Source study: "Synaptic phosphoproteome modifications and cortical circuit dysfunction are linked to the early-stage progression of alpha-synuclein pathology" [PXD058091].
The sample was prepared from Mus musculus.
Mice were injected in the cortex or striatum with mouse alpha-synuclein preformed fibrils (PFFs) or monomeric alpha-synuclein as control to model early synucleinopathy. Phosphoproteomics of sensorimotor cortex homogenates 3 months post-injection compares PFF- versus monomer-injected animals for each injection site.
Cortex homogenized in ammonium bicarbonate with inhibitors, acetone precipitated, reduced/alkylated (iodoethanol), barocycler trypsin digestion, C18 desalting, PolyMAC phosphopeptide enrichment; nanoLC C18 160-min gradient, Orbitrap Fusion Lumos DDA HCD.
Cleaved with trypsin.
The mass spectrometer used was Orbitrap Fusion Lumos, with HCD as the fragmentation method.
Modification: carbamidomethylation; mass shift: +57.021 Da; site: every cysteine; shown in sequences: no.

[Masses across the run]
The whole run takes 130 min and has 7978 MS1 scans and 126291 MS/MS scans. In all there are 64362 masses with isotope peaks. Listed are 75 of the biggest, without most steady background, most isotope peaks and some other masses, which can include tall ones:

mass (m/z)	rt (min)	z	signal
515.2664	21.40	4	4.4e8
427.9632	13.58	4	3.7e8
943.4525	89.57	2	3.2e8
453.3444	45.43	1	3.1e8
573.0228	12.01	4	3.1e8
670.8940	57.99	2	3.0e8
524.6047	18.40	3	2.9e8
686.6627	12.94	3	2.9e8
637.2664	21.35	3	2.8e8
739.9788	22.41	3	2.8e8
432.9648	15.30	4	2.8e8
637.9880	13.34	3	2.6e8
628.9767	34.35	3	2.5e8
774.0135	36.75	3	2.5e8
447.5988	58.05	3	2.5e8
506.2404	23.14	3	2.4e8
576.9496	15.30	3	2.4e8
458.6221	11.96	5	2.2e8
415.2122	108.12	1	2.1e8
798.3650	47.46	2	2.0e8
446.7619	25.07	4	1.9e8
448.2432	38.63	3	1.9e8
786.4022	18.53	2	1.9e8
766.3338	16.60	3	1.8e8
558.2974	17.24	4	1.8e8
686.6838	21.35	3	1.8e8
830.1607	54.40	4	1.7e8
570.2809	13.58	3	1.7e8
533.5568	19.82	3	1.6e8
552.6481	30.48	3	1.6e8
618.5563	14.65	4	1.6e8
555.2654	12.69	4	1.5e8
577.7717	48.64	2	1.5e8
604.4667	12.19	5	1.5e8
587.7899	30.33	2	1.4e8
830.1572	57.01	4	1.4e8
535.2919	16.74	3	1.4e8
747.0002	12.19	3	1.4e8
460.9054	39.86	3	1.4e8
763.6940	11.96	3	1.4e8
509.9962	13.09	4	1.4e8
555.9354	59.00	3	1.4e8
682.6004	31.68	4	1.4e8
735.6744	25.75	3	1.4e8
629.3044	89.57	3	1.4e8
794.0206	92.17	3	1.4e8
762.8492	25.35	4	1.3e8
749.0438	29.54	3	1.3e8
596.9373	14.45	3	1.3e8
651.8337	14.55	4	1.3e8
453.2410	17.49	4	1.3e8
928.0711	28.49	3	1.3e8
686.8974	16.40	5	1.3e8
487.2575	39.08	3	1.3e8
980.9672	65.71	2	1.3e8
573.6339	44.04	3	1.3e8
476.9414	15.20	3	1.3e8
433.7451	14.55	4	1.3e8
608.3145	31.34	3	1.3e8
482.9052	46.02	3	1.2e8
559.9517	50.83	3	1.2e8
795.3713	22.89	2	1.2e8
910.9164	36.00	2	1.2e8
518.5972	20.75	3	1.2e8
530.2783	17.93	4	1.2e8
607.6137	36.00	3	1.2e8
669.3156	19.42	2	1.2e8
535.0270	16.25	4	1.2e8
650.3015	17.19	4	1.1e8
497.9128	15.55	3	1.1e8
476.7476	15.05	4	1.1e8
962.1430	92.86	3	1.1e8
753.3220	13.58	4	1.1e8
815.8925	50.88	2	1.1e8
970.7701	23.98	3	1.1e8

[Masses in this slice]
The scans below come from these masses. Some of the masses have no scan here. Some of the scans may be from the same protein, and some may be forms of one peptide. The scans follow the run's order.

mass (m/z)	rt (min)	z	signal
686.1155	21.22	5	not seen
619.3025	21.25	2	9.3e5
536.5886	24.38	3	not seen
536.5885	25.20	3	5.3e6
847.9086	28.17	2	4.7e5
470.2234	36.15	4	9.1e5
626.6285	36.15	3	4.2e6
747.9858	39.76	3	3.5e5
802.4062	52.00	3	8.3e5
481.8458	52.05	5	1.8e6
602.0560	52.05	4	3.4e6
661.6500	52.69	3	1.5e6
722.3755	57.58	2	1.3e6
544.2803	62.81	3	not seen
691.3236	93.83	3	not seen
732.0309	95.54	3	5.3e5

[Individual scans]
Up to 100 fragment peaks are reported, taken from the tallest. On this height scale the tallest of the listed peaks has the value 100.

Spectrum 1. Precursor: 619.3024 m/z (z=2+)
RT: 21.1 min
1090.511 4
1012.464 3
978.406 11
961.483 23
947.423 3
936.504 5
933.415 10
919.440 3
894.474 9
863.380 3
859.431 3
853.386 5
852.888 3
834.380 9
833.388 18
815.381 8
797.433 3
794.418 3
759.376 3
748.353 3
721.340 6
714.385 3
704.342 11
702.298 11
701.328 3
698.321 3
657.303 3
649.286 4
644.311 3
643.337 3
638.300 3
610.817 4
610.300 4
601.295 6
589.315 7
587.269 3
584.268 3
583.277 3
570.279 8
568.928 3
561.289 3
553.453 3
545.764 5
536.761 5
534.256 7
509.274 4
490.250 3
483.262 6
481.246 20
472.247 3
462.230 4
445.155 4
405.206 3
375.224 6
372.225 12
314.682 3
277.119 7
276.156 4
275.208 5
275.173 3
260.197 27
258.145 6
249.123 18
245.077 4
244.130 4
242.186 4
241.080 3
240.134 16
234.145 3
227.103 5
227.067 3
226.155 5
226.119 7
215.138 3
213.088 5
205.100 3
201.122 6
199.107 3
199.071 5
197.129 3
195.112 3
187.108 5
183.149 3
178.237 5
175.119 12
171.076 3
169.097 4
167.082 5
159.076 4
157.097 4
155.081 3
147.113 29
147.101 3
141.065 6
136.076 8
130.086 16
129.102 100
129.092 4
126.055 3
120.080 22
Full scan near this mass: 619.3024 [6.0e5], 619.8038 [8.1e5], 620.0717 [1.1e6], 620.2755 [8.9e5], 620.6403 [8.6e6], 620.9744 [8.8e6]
Labelled peaks: 129.102 = y1-H2O; 147.113 = y1; 260.197 = y2; 961.483 = y8; 120.080 = immonium F; 481.246 = y8 2+; 249.123 = a2; 833.388 = y7; 130.086 = y1-NH3; 704.342 = y6; 978.406 = b8; 815.381 = y7-H2O; 534.256 = b4; 277.119 = b2; 589.315 = y5; 375.224 = y3; 545.764 = y9 2+; 536.761 = y9-H2O 2+; 1090.511 = y9; 649.286 = b5; 242.186 = y2-H2O; 610.300 = prec-H2O 2+; 445.155 = internal DVDD; 863.380 = b7; 405.206 = b3; 748.353 = b6; 490.250 = y4; 472.247 = y4-H2O
Leading candidate: FEKEDVDDIK
Certainty: 99%
From: Synaptosomal-associated protein 47 (Snap47, Q8R570)

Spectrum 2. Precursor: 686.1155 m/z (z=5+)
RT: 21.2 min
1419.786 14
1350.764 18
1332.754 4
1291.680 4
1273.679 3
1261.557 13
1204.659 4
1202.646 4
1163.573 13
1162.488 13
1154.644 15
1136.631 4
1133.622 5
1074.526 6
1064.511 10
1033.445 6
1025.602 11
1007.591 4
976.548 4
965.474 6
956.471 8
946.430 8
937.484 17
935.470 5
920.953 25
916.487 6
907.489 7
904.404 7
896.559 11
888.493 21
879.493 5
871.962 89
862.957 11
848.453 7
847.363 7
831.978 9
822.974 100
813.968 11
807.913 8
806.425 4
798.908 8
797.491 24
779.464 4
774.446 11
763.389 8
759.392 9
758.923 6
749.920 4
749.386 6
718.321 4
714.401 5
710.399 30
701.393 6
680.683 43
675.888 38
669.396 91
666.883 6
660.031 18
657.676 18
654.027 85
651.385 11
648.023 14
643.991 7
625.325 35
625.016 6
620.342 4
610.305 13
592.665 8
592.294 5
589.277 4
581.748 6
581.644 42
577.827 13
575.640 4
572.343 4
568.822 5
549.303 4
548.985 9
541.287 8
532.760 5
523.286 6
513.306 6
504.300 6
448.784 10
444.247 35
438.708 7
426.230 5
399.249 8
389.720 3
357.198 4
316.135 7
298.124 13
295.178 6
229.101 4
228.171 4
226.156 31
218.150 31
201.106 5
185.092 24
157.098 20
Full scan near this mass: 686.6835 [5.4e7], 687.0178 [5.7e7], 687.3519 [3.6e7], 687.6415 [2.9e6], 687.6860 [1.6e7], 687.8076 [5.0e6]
Labelled peaks: no assignments
Leading candidate: not identified

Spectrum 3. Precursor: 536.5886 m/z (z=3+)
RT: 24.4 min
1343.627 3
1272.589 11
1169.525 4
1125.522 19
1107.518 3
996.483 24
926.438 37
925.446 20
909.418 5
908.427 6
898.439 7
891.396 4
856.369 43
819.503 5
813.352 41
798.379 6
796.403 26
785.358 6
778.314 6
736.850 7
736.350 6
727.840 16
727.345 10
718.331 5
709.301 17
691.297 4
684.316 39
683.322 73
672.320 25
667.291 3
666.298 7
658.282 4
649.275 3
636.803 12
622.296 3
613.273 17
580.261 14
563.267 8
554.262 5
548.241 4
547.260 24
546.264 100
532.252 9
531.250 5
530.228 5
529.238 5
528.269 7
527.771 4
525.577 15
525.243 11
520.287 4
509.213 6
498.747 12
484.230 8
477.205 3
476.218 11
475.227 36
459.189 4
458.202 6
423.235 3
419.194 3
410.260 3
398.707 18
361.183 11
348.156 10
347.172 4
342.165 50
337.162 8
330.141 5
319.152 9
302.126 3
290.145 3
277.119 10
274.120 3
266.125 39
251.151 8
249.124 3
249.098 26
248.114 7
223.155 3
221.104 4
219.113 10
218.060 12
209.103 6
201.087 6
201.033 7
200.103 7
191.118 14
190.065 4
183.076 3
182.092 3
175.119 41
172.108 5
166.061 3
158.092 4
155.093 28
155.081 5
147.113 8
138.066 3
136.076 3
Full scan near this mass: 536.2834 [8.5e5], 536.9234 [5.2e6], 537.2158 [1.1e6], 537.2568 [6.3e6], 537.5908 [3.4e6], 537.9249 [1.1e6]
Labelled peaks: 683.322 = b6; 342.165 = y5 2+; 796.403 = y6; 925.446 = b8; 398.707 = y6 2+; 147.113 = y1; 666.298 = b6-NH3; 908.427 = b8-NH3
Leading candidate: (-17.03)-QLELESELQS(+79.97)LQK
Certainty: 25%
From: Kinesin-like protein KIF15 (Kif15, Q6P9L6), if the peptide is right
Likely co-fragmented peptide: HQAFEAELHANADR (3+, m/z 536.92): 175.119 = y1; 266.125 = b2; 290.145 = y2; 337.162 = b3; 361.183 = y3; 475.227 = y4; 484.230 = b4; 546.264 = y5; 613.273 = b5; 684.316 = b6; 813.352 = b7; 926.438 = b8; 996.483 = y9

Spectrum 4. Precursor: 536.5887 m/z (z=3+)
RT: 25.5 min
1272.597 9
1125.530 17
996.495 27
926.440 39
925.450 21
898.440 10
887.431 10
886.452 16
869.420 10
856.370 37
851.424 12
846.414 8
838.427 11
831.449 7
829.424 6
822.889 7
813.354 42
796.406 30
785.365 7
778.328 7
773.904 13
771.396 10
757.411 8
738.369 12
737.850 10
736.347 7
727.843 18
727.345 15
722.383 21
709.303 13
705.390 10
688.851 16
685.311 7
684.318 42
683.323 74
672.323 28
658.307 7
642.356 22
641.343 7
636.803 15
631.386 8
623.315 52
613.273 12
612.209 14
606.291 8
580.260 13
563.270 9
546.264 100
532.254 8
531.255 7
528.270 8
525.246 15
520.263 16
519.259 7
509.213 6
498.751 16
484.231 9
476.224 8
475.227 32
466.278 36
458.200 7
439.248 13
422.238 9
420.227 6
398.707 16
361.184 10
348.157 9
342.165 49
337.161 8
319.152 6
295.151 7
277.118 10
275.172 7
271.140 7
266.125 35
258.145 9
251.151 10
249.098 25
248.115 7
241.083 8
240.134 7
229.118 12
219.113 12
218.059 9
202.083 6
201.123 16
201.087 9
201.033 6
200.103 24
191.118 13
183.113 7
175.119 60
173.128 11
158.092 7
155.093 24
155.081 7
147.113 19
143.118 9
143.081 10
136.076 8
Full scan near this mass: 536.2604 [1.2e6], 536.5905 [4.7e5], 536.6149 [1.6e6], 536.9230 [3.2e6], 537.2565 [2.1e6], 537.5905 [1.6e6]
Labelled peaks: 683.323 = b6; 342.165 = y5 2+; 796.406 = y6; 925.450 = b8; 147.113 = y1; 398.707 = y6 2+; 258.145 = y2-NH3; 275.172 = y2
Leading candidate: (-17.03)-QLELESELQS(+79.97)LQK
Certainty: 35%
From: Kinesin-like protein KIF15 (Kif15, Q6P9L6), if the peptide is right
Likely co-fragmented peptide: HQAFEAELHANADR (3+, m/z 536.92): 175.119 = y1; 266.125 = b2; 337.161 = b3; 361.184 = y3; 475.227 = y4; 484.231 = b4; 546.264 = y5; 613.273 = b5; 813.354 = b7; 926.440 = b8; 1125.530 = y10; 1272.597 = y11

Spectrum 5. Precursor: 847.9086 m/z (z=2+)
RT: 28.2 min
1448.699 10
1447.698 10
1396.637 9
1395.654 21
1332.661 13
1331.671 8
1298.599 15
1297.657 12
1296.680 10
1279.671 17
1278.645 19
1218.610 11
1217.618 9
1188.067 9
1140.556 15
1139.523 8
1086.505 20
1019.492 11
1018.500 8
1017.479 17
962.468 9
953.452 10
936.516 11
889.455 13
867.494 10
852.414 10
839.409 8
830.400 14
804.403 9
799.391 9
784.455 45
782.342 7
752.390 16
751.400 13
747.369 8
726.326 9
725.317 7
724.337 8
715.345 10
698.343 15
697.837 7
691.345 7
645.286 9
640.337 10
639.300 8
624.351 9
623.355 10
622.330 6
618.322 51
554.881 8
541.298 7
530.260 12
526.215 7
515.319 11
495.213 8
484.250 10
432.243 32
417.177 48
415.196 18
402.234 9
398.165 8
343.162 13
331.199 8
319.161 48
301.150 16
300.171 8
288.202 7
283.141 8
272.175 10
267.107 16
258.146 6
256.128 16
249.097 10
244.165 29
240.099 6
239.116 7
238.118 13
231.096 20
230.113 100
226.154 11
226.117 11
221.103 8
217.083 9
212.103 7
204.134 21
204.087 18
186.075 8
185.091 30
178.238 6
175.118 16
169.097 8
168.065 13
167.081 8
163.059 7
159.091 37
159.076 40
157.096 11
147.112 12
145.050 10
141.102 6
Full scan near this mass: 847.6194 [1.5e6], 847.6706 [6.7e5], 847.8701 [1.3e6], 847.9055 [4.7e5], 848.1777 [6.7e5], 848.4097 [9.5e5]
Labelled peaks: 230.113 = b3; 784.455 = y8; 159.076 = b2; 244.165 = y2; 301.150 = b4; 256.128 = internal APS; 238.118 = internal APS-H2O; 343.162 = internal PSAS; 147.112 = y1; 515.319 = y5; 226.154 = y2-H2O; 867.494 = y9-H3PO4; 1296.680 = y14-H3PO4; 402.234 = y4; 1139.523 = y11; 331.199 = y3; 283.141 = b4-H2O; 724.337 = y15-H2O 2+; 212.103 = b3-H2O; 541.298 = internal PTAIAS; 697.837 = y14 2+
Leading candidate: SAAAPSASST(+79.97)PTAIASPK
Certainty: 50%
Next best: SAAAPSAS(+79.97)STPTAIASPK (confidence 30%); SAAAPSASS(+79.97)TPTAIASPK (confidence 10%)
These differ only in where the modification sits.
From: Gamma-aminobutyric acid receptor subunit alpha-3 (Gabra3, P26049)

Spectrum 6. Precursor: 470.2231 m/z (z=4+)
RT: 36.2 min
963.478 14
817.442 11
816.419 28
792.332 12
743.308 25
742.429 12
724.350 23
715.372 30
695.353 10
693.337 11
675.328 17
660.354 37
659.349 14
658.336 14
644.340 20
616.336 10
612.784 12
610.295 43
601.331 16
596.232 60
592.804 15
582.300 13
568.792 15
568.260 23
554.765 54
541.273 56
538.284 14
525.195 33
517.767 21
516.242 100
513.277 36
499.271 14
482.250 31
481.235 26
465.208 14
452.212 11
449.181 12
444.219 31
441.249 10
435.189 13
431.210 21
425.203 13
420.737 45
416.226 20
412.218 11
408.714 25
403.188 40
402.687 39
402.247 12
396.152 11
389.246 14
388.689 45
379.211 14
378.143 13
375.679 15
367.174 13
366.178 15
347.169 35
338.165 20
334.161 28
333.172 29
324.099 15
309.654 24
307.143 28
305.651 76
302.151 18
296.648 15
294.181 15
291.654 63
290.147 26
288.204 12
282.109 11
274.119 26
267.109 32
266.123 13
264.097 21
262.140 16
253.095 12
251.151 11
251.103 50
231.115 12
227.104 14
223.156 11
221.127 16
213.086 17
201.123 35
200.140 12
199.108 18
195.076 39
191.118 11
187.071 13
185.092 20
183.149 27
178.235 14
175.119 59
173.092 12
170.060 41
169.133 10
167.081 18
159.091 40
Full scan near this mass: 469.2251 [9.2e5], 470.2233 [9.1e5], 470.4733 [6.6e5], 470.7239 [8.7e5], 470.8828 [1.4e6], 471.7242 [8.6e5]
Labelled peaks: 516.242 = y4; 596.232 = b5; 175.119 = y1; 525.195 = b4; 267.109 = b2; 482.250 = y8 2+; 715.372 = y6; 816.419 = y7; 290.147 = y2; 743.308 = b6; 408.714 = y7 2+; 517.767 = y9 2+; 644.340 = y5; 963.478 = y8; 378.143 = b3-H2O; 396.152 = b3
Leading candidate: HEEEAFTAFTAKPEDR
Certainty: 99%
From: Small ribosomal subunit protein mS34 (Mrps34, Q9JIK9)

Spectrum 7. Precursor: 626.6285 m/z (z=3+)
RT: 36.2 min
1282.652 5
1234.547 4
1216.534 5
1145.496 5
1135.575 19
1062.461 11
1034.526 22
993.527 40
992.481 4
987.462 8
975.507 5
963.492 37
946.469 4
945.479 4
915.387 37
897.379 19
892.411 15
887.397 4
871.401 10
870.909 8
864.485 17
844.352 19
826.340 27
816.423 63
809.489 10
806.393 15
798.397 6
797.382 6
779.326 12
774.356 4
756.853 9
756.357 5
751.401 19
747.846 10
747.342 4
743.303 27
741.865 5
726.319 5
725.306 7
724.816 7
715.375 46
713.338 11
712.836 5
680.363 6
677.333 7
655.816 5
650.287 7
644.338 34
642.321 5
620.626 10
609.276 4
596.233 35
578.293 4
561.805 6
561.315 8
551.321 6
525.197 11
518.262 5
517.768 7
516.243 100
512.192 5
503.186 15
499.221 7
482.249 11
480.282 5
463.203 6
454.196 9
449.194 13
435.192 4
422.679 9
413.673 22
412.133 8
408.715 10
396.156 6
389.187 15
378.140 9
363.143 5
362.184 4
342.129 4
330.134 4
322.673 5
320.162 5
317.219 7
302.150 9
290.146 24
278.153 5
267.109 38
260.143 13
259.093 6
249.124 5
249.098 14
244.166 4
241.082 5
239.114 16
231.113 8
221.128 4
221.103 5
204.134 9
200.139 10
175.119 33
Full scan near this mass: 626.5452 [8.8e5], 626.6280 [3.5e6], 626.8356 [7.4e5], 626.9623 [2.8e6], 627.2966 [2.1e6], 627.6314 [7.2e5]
Same neutral mass as scan 6, at another charge and at about the same time. Recurring here: scan 6's y4, y5, y6, y7, y7 2+, y8, y8 2+ and y9 2+.
Labelled peaks: 516.243 = y4; 816.423 = y7; 715.375 = y6; 267.109 = b2; 963.492 = y8; 915.387 = b8; 596.233 = b5; 644.338 = y5; 175.119 = y1; 826.340 = b7-H2O; 743.303 = b6; 290.146 = y2; 413.673 = b7-H2O 2+; 1034.526 = y9; 897.379 = b8-H2O; 844.352 = b7; 1135.575 = y10; 239.114 = a2; 806.393 = y14 2+; 249.098 = b2-H2O; 449.194 = b8-H2O 2+; 482.249 = y8 2+; 525.197 = b4; 1062.461 = b9; 408.715 = y7 2+; 200.139 = internal AK; 620.626 = prec-H2O 3+; 422.679 = b7 2+; 302.150 = internal AFT-H2O; 378.140 = b3-H2O; 870.909 = y15 2+; 231.113 = internal FT-H2O; 499.221 = y4-NH3; 517.768 = y9 2+; 797.382 = y14-H2O 2+; 259.093 = internal EE; 396.156 = b3; 249.124 = internal FT; 241.082 = internal EE-H2O; 741.865 = y13 2+; 1145.496 = b10-H2O; 322.673 = y5 2+; 1282.652 = y11; 320.162 = internal AFT; 1216.534 = b11-H2O; 945.479 = y8-H2O; 1234.547 = b11; 221.128 = internal FT-CO; 946.469 = y8-NH3; 342.129 = internal PED; 887.397 = a8
Leading candidate: HEEEAFTAFTAKPEDR
Certainty: 99%
From: Small ribosomal subunit protein mS34 (Mrps34, Q9JIK9)
Likely co-fragmented peptide: MKEIAEAYLGK (2+, m/z 626.83): 204.134 = y2; 260.143 = b2; 317.219 = y3; 389.187 = b3; 480.282 = y4; 551.321 = y5; 680.363 = y6; 751.401 = y7; 864.485 = y8; 993.527 = y9

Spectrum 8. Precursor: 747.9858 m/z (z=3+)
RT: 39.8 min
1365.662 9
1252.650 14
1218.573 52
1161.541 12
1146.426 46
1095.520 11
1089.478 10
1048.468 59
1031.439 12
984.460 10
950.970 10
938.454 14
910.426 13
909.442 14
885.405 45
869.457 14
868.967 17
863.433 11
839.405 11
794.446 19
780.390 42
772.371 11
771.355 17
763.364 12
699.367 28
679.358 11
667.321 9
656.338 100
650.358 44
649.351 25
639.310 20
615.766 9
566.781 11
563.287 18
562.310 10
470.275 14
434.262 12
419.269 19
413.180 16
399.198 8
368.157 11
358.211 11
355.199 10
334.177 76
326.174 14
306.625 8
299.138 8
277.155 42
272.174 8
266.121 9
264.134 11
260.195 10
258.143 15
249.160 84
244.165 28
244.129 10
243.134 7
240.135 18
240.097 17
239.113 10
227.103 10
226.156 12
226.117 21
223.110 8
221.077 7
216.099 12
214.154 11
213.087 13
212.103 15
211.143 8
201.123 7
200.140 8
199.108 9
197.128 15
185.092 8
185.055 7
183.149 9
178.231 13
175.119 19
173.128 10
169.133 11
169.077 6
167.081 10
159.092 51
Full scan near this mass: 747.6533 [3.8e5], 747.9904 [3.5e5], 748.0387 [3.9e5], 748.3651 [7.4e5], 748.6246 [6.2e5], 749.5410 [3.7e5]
Labelled peaks: 159.092 = immonium W; 1146.426 = b11; 650.358 = y6 isotope; 780.390 = y7; 649.351 = y6; 909.442 = y8; 763.364 = y7-NH3; 434.262 = y4; 1095.520 = y9; 562.310 = y5; 260.195 = y2
Leading candidate: DDNGSRDPSSDWEMSQSSIK with an M+1 precursor
Certainty: 90%
From: Cell division cycle protein 16 homolog (Cdc16, Q8R349)

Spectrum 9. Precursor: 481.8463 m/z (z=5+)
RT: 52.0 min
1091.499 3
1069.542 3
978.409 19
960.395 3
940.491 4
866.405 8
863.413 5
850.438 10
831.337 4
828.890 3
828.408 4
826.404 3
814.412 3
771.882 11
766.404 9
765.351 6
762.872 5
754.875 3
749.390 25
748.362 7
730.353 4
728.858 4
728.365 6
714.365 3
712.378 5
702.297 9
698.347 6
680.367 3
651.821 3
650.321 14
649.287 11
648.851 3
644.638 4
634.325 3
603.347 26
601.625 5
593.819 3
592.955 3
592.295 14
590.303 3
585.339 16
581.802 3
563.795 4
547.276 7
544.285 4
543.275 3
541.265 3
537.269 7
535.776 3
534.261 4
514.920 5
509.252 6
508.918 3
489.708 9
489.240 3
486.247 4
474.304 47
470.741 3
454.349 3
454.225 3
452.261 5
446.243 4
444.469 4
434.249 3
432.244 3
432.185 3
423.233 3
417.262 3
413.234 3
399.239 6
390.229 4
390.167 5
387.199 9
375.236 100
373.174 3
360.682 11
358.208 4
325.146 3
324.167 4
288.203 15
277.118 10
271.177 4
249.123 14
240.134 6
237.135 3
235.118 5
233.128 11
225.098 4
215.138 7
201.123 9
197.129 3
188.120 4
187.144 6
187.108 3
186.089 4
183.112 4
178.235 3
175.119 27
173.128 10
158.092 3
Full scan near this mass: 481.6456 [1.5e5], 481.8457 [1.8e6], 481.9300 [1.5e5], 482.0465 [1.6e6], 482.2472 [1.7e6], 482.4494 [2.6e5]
Against scan 1, this peptide measures about 1167.60 Da heavier. Recurring here: scan 1's b2, b4, b5, b6 and b8.
Labelled peaks: 375.236 = y3; 474.304 = y4; 175.119 = y1; 603.347 = y5; 749.390 = y6-NH3; 978.409 = b8; 585.339 = y5-H2O; 288.203 = y2; 249.123 = a2; 771.882 = b13 2+; 649.287 = b5; 277.118 = b2; 173.128 = internal SI-CO; 766.404 = y6; 489.708 = b8 2+; 201.123 = internal SI; 387.199 = b3-H2O; 547.276 = b14 3+; 748.362 = b6; 728.365 = b12 2+; 762.872 = b13-H2O 2+; 514.920 = b13 3+; 452.261 = internal KVHS; 601.625 = b15 3+; 390.167 = internal PYE; 534.261 = b4; 644.638 = b16 3+; 358.208 = y3-NH3; 544.285 = y9 2+; 188.120 = y3 2+; 183.112 = internal SI-H2O; 324.167 = internal VHS; 730.353 = b6-H2O; 271.177 = y2-NH3; 225.098 = internal HS; 432.185 = b7 2+; 648.851 = y11-H2O 2+; 423.233 = y7-H2O 2+; 158.092 = y1-NH3; 187.108 = internal VS; 325.146 = b5 2+; 1069.542 = y9-H2O; 593.819 = y10 2+; 1091.499 = b9; 373.174 = internal KED; 237.135 = internal VH; 535.776 = y9-NH3 2+; 960.395 = b8-H2O
Leading candidate: FEKEDVDDIKVHSPYEVSIR
Certainty: 99%
From: Synaptosomal-associated protein 47 (Snap47, Q8R570)

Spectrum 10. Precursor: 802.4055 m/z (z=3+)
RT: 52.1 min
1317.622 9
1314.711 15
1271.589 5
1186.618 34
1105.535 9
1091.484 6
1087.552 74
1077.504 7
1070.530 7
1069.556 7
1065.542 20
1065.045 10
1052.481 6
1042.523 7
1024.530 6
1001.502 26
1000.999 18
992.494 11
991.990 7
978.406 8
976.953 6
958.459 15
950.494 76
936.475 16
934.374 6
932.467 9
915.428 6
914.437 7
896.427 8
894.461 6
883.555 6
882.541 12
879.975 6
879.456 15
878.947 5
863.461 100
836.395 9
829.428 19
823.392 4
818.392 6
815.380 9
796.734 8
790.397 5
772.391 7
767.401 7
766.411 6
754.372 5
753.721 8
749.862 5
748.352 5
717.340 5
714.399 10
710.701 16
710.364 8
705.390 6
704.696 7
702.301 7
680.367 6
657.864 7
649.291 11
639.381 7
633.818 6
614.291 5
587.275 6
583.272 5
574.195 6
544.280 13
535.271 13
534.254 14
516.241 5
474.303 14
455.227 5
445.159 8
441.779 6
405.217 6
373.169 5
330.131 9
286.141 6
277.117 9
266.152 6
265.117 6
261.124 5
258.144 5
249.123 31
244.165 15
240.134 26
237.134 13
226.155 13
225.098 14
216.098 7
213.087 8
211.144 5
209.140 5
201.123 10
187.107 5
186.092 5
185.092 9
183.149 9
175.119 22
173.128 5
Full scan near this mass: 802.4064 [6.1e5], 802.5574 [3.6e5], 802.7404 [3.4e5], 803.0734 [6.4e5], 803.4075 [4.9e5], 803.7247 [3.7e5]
Same neutral mass as scan 9, in a different charge state and at about the same time. The peaks in common include scan 9's b5, b6, b8, b9, y1, y4, y6 and y9 2+.
Labelled peaks: 863.461 = y7; 950.494 = y8; 1087.552 = y9; 1186.618 = y10; 249.123 = a2; 1001.502 = y17 2+ isotope; 240.134 = internal EK-H2O; 175.119 = y1; 1065.542 = y18 2+ isotope; 829.428 = y14 2+; 1000.999 = y17 2+; 710.701 = y18 3+ isotope; 936.475 = y16 2+; 1314.711 = y11; 225.098 = internal HS; 474.303 = y4; 534.254 = b4; 544.280 = y9 2+; 535.271 = y9-H2O 2+; 237.134 = internal VH; 649.291 = b5; 992.494 = y17-NH3 2+; 201.123 = internal SI; 714.399 = y12 2+; 1065.045 = y18 2+; 277.117 = b2; 330.131 = internal DVD; 185.092 = internal SP; 710.364 = y18 3+; 445.159 = internal DVDD; 978.406 = b8; 796.734 = prec-NH3 3+; 991.990 = y17-H2O 2+; 657.864 = y11 2+; 1070.530 = y9-NH3; 766.411 = y6; 405.217 = b3; 1091.484 = b9; 705.390 = y12-H2O 2+; 516.241 = b4-H2O; 748.352 = b6; 261.124 = internal PY; 373.169 = internal KED; 173.128 = internal SI-CO; 258.144 = internal EK; 187.107 = internal VS; 209.140 = internal VH-CO
Leading candidate: FEKEDVDDIKVHSPYEVSIR
Certainty: 99%
From: Synaptosomal-associated protein 47 (Snap47, Q8R570)

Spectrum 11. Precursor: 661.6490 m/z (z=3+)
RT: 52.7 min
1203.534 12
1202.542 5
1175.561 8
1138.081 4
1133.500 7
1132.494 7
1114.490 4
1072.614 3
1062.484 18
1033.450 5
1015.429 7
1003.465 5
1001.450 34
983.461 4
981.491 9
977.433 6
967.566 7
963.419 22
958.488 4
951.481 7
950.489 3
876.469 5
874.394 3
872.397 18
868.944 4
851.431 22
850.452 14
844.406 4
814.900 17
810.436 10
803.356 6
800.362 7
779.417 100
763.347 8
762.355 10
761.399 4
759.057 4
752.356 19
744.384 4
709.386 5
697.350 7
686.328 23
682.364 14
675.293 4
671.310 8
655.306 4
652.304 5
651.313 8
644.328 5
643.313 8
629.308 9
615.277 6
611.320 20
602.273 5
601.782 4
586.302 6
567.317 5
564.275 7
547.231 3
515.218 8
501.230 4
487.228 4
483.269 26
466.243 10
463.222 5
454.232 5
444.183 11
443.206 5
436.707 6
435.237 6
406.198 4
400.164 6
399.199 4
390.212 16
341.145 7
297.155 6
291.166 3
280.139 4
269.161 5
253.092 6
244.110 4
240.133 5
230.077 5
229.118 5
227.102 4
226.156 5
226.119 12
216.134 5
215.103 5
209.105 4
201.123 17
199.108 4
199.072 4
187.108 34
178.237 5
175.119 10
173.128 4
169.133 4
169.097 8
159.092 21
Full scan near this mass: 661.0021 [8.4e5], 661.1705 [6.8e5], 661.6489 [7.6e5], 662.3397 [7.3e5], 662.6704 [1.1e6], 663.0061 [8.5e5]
Labelled peaks: 851.431 = y7; 752.356 = y6; 175.119 = y1; 651.313 = y5; 1015.429 = b8-H2O; 1133.500 = b9 isotope; 564.275 = y4; 1132.494 = b9; 253.092 = b2; 803.356 = b6; 400.164 = b3; 435.237 = y3; 1033.450 = b8; 675.293 = b5; 1114.490 = b9-H2O; 547.231 = b4; 950.489 = y8
Leading candidate: DHFFQQETVVTSEPYR
Certainty: 90%
From: Sprouty-related, EVH1 domain-containing protein 1 (Spred1, Q924S8)
Likely co-fragmented peptide: HAAYSVGWEMAPAGAPGPGR (3+, m/z 661.32): 209.105 = b2; 280.139 = b3; 443.206 = b4; 483.269 = y5; 629.308 = b6; 682.364 = y8; 686.328 = b7; 779.417 = y9; 850.452 = y10; 981.491 = y11; 1001.450 = b9; 1203.534 = b11

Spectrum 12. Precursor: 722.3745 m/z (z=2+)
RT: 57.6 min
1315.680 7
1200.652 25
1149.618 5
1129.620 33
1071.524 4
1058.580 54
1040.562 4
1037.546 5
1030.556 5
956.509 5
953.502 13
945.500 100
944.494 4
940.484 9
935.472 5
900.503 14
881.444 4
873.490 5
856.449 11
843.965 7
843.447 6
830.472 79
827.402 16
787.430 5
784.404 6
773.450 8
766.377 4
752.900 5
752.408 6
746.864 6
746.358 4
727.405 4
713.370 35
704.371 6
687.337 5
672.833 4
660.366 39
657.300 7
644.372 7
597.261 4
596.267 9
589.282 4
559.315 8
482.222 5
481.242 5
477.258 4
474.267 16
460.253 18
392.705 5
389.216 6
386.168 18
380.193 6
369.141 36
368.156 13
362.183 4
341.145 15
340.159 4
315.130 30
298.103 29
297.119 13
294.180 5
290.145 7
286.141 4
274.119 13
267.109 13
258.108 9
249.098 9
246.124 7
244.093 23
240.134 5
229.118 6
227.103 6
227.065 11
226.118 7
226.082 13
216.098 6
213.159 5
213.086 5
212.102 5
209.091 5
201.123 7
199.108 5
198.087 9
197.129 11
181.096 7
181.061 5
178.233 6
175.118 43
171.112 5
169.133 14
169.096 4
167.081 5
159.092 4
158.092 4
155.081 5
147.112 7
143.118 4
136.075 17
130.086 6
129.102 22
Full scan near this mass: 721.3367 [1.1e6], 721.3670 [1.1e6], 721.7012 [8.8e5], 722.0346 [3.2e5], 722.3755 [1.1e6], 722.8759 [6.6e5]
Labelled peaks: 945.500 = y9; 830.472 = y8; 1058.580 = y10; 175.118 = y1; 660.366 = y6; 369.141 = b4-NH3; 713.370 = prec-H2O 2+; 1129.620 = y11; 315.130 = b3; 298.103 = b3-NH3; 1200.652 = y12; 244.093 = b2; 386.168 = b4; 460.253 = y4; 297.119 = b3-H2O; 368.156 = b4-H2O; 226.082 = b2-H2O; 227.065 = b2-NH3; 596.267 = b6-H2O; 258.108 = internal DAA; 559.315 = y5; 773.450 = y7; 201.123 = internal TV; 290.145 = y2; 1315.680 = y13; 389.216 = y3; 216.098 = a2; 229.118 = internal LD; 171.112 = internal GI; 482.222 = b5-NH3; 481.242 = b5-H2O; 143.118 = internal GI-CO; 158.092 = y1-NH3; 286.141 = internal LDG; 766.377 = b8-H2O; 1040.562 = y10-H2O
Leading candidate: QDAALDGITVAVDR
Certainty: 99%
From: Synaptosomal-associated protein 47 (Snap47, Q8R570)

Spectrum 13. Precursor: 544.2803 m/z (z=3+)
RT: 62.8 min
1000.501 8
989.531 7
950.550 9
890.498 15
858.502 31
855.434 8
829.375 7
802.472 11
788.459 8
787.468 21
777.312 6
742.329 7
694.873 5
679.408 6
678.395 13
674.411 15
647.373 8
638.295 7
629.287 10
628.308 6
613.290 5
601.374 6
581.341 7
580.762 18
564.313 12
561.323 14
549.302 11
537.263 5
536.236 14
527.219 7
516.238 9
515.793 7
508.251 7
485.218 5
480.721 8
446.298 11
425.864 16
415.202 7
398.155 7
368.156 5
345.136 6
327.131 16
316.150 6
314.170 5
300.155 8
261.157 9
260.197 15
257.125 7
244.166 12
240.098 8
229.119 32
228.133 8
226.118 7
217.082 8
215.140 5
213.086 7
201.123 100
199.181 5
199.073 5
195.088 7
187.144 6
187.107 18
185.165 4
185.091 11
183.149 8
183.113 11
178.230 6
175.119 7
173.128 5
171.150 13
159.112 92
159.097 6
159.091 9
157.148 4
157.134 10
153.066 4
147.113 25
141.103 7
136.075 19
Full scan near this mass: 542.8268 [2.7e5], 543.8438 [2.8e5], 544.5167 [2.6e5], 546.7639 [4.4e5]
Labelled peaks: 201.123 = a2; 229.119 = b2; 147.113 = y1; 674.411 = y6; 260.197 = y2; 561.323 = y5; 802.472 = y7; 446.298 = y4; 829.375 = b7; 316.150 = internal LDS; 613.290 = b5; 215.140 = y4-NH3 2+
Leading candidate: DLQQQSEQLDSVLK
Certainty: 99%
From: Synaptosomal-associated protein 47 (Snap47, Q8R570)

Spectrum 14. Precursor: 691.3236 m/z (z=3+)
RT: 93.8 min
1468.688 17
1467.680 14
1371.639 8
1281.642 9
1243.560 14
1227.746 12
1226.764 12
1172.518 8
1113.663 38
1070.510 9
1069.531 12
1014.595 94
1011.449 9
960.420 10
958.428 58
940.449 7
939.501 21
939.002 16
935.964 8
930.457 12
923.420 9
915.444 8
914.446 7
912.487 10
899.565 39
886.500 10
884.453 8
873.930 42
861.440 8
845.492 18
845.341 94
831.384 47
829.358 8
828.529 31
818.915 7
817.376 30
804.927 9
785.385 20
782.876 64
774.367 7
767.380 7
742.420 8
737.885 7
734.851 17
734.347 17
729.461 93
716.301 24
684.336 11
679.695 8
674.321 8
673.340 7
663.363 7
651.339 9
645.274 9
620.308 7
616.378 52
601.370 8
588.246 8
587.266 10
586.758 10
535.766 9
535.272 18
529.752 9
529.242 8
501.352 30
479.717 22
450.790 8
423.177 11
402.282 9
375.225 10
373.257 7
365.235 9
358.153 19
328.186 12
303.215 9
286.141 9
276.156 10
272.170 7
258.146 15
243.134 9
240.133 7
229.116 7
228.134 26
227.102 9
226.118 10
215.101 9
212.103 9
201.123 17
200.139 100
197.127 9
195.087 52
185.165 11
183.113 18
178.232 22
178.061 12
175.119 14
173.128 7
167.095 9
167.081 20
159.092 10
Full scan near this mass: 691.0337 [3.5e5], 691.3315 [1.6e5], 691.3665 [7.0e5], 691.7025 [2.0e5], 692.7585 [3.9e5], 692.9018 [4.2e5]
Labelled peaks: 200.139 = a2; 782.876 = y12 2+; 873.930 = y14-H3PO4 2+; 817.376 = y13-H3PO4 2+; 228.134 = b2; 535.272 = y8 2+; 734.851 = y11 2+ isotope; 734.347 = y11 2+; 1468.688 = y11 isotope; 258.146 = y2-H2O; 1467.680 = y11; 1069.531 = y8; 930.457 = y15-H3PO4 2+; 159.092 = immonium W; 587.266 = b5-H2O; 276.156 = y2; 375.225 = y3; 651.339 = y5; 588.246 = b5-NH3; 914.446 = b15-H3PO4 2+; 774.367 = y12-NH3 2+
Leading candidate: NIIS(+79.97)PPWDFRDFEVEK
Certainty: 99%
From: Cell division cycle protein 16 homolog (Cdc16, Q8R349)
Likely co-fragmented peptide: GHYTEGAELVDAVLDVVRK (3+, m/z 691.03): 195.087 = b2; 303.215 = y2; 358.153 = b3; 402.282 = y3; 501.352 = y4; 616.378 = y5; 716.301 = b7; 729.461 = y6; 828.529 = y7; 845.341 = b8; 899.565 = y8; 958.428 = b9; 1014.595 = y9; 1113.663 = y10; 1172.518 = b11; 1243.560 = b12

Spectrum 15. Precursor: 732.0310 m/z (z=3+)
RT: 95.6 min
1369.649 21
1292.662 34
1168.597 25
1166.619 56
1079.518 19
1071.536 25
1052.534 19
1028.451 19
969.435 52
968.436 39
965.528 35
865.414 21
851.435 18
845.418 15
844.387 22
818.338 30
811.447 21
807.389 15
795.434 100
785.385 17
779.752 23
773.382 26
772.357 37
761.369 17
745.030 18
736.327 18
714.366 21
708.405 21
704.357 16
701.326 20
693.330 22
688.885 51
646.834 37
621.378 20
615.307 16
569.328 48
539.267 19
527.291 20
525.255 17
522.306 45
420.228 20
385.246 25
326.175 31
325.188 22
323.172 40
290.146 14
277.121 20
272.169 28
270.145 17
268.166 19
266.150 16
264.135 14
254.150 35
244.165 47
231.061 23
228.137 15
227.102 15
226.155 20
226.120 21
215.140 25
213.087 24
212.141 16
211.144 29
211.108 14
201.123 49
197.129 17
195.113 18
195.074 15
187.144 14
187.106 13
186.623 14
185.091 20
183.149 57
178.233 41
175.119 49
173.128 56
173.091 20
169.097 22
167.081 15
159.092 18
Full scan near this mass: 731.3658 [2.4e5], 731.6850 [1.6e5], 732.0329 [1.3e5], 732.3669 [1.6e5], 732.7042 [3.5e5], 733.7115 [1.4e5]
Labelled peaks: 795.434 = y7; 1166.619 = y12; 688.885 = y14 2+; 175.119 = y1; 522.306 = y4; 965.528 = y9; 818.338 = b8; 231.061 = b2; 325.188 = internal PLGG; 708.405 = y6; 621.378 = y5; 268.166 = internal PLG; 1028.451 = b10; 159.092 = immonium W
Leading candidate: DDSSGGWLPLGGSGLSSVTVFR
Certainty: 90%
From: Sprouty-related, EVH1 domain-containing protein 1 (Spred1, Q924S8)

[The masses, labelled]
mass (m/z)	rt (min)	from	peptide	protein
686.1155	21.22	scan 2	no label	-
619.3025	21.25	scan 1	FEKEDVDDIK	Snap47
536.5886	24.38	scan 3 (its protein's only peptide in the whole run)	(-17.03)-QLELESELQS(+79.97)LQK (only a guess)	Kif15, if the peptide is right (rests on one peptide)
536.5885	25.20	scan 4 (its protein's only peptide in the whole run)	(-17.03)-QLELESELQS(+79.97)LQK (only a guess)	Kif15, if the peptide is right (rests on one peptide)
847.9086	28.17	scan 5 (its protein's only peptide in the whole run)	SAAAPSASST(+79.97)PTAIASPK (site uncertain)	Gabra3 (rests on one peptide)
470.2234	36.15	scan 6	HEEEAFTAFTAKPEDR	Mrps34
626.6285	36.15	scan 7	HEEEAFTAFTAKPEDR	Mrps34
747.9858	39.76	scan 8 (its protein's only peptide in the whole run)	DDNGSRDPSSDWEMSQSSIK with an M+1 precursor	Cdc16 (rests on one peptide)
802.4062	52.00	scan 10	FEKEDVDDIKVHSPYEVSIR	Snap47
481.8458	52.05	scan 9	FEKEDVDDIKVHSPYEVSIR	Snap47
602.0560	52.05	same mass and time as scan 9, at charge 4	FEKEDVDDIKVHSPYEVSIR	Snap47
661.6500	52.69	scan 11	DHFFQQETVVTSEPYR	Spred1
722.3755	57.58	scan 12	QDAALDGITVAVDR	Snap47
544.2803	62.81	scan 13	DLQQQSEQLDSVLK	Snap47
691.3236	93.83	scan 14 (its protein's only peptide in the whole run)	NIIS(+79.97)PPWDFRDFEVEK	Cdc16 (rests on one peptide)
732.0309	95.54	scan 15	DDSSGGWLPLGGSGLSSVTVFR	Spred1

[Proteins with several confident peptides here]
- Scans 1, 9, 10, 12 and 13: 4 peptides of Synaptosomal-associated protein 47 (Snap47, Q8R570). These scans cover residues 139-152, 249-268 and 384-397 of its 413 residues.
- Scans 8 and 14: 2 peptides of Cell division cycle protein 16 homolog (Cdc16, Q8R349). These scans cover residues 110-129 and 557-572 of its 620 residues.
- Scans 11 and 15: 2 peptides of Sprouty-related, EVH1 domain-containing protein 1 (Spred1, Q924S8). These scans cover residues 25-46 and 155-170 of its 444 residues.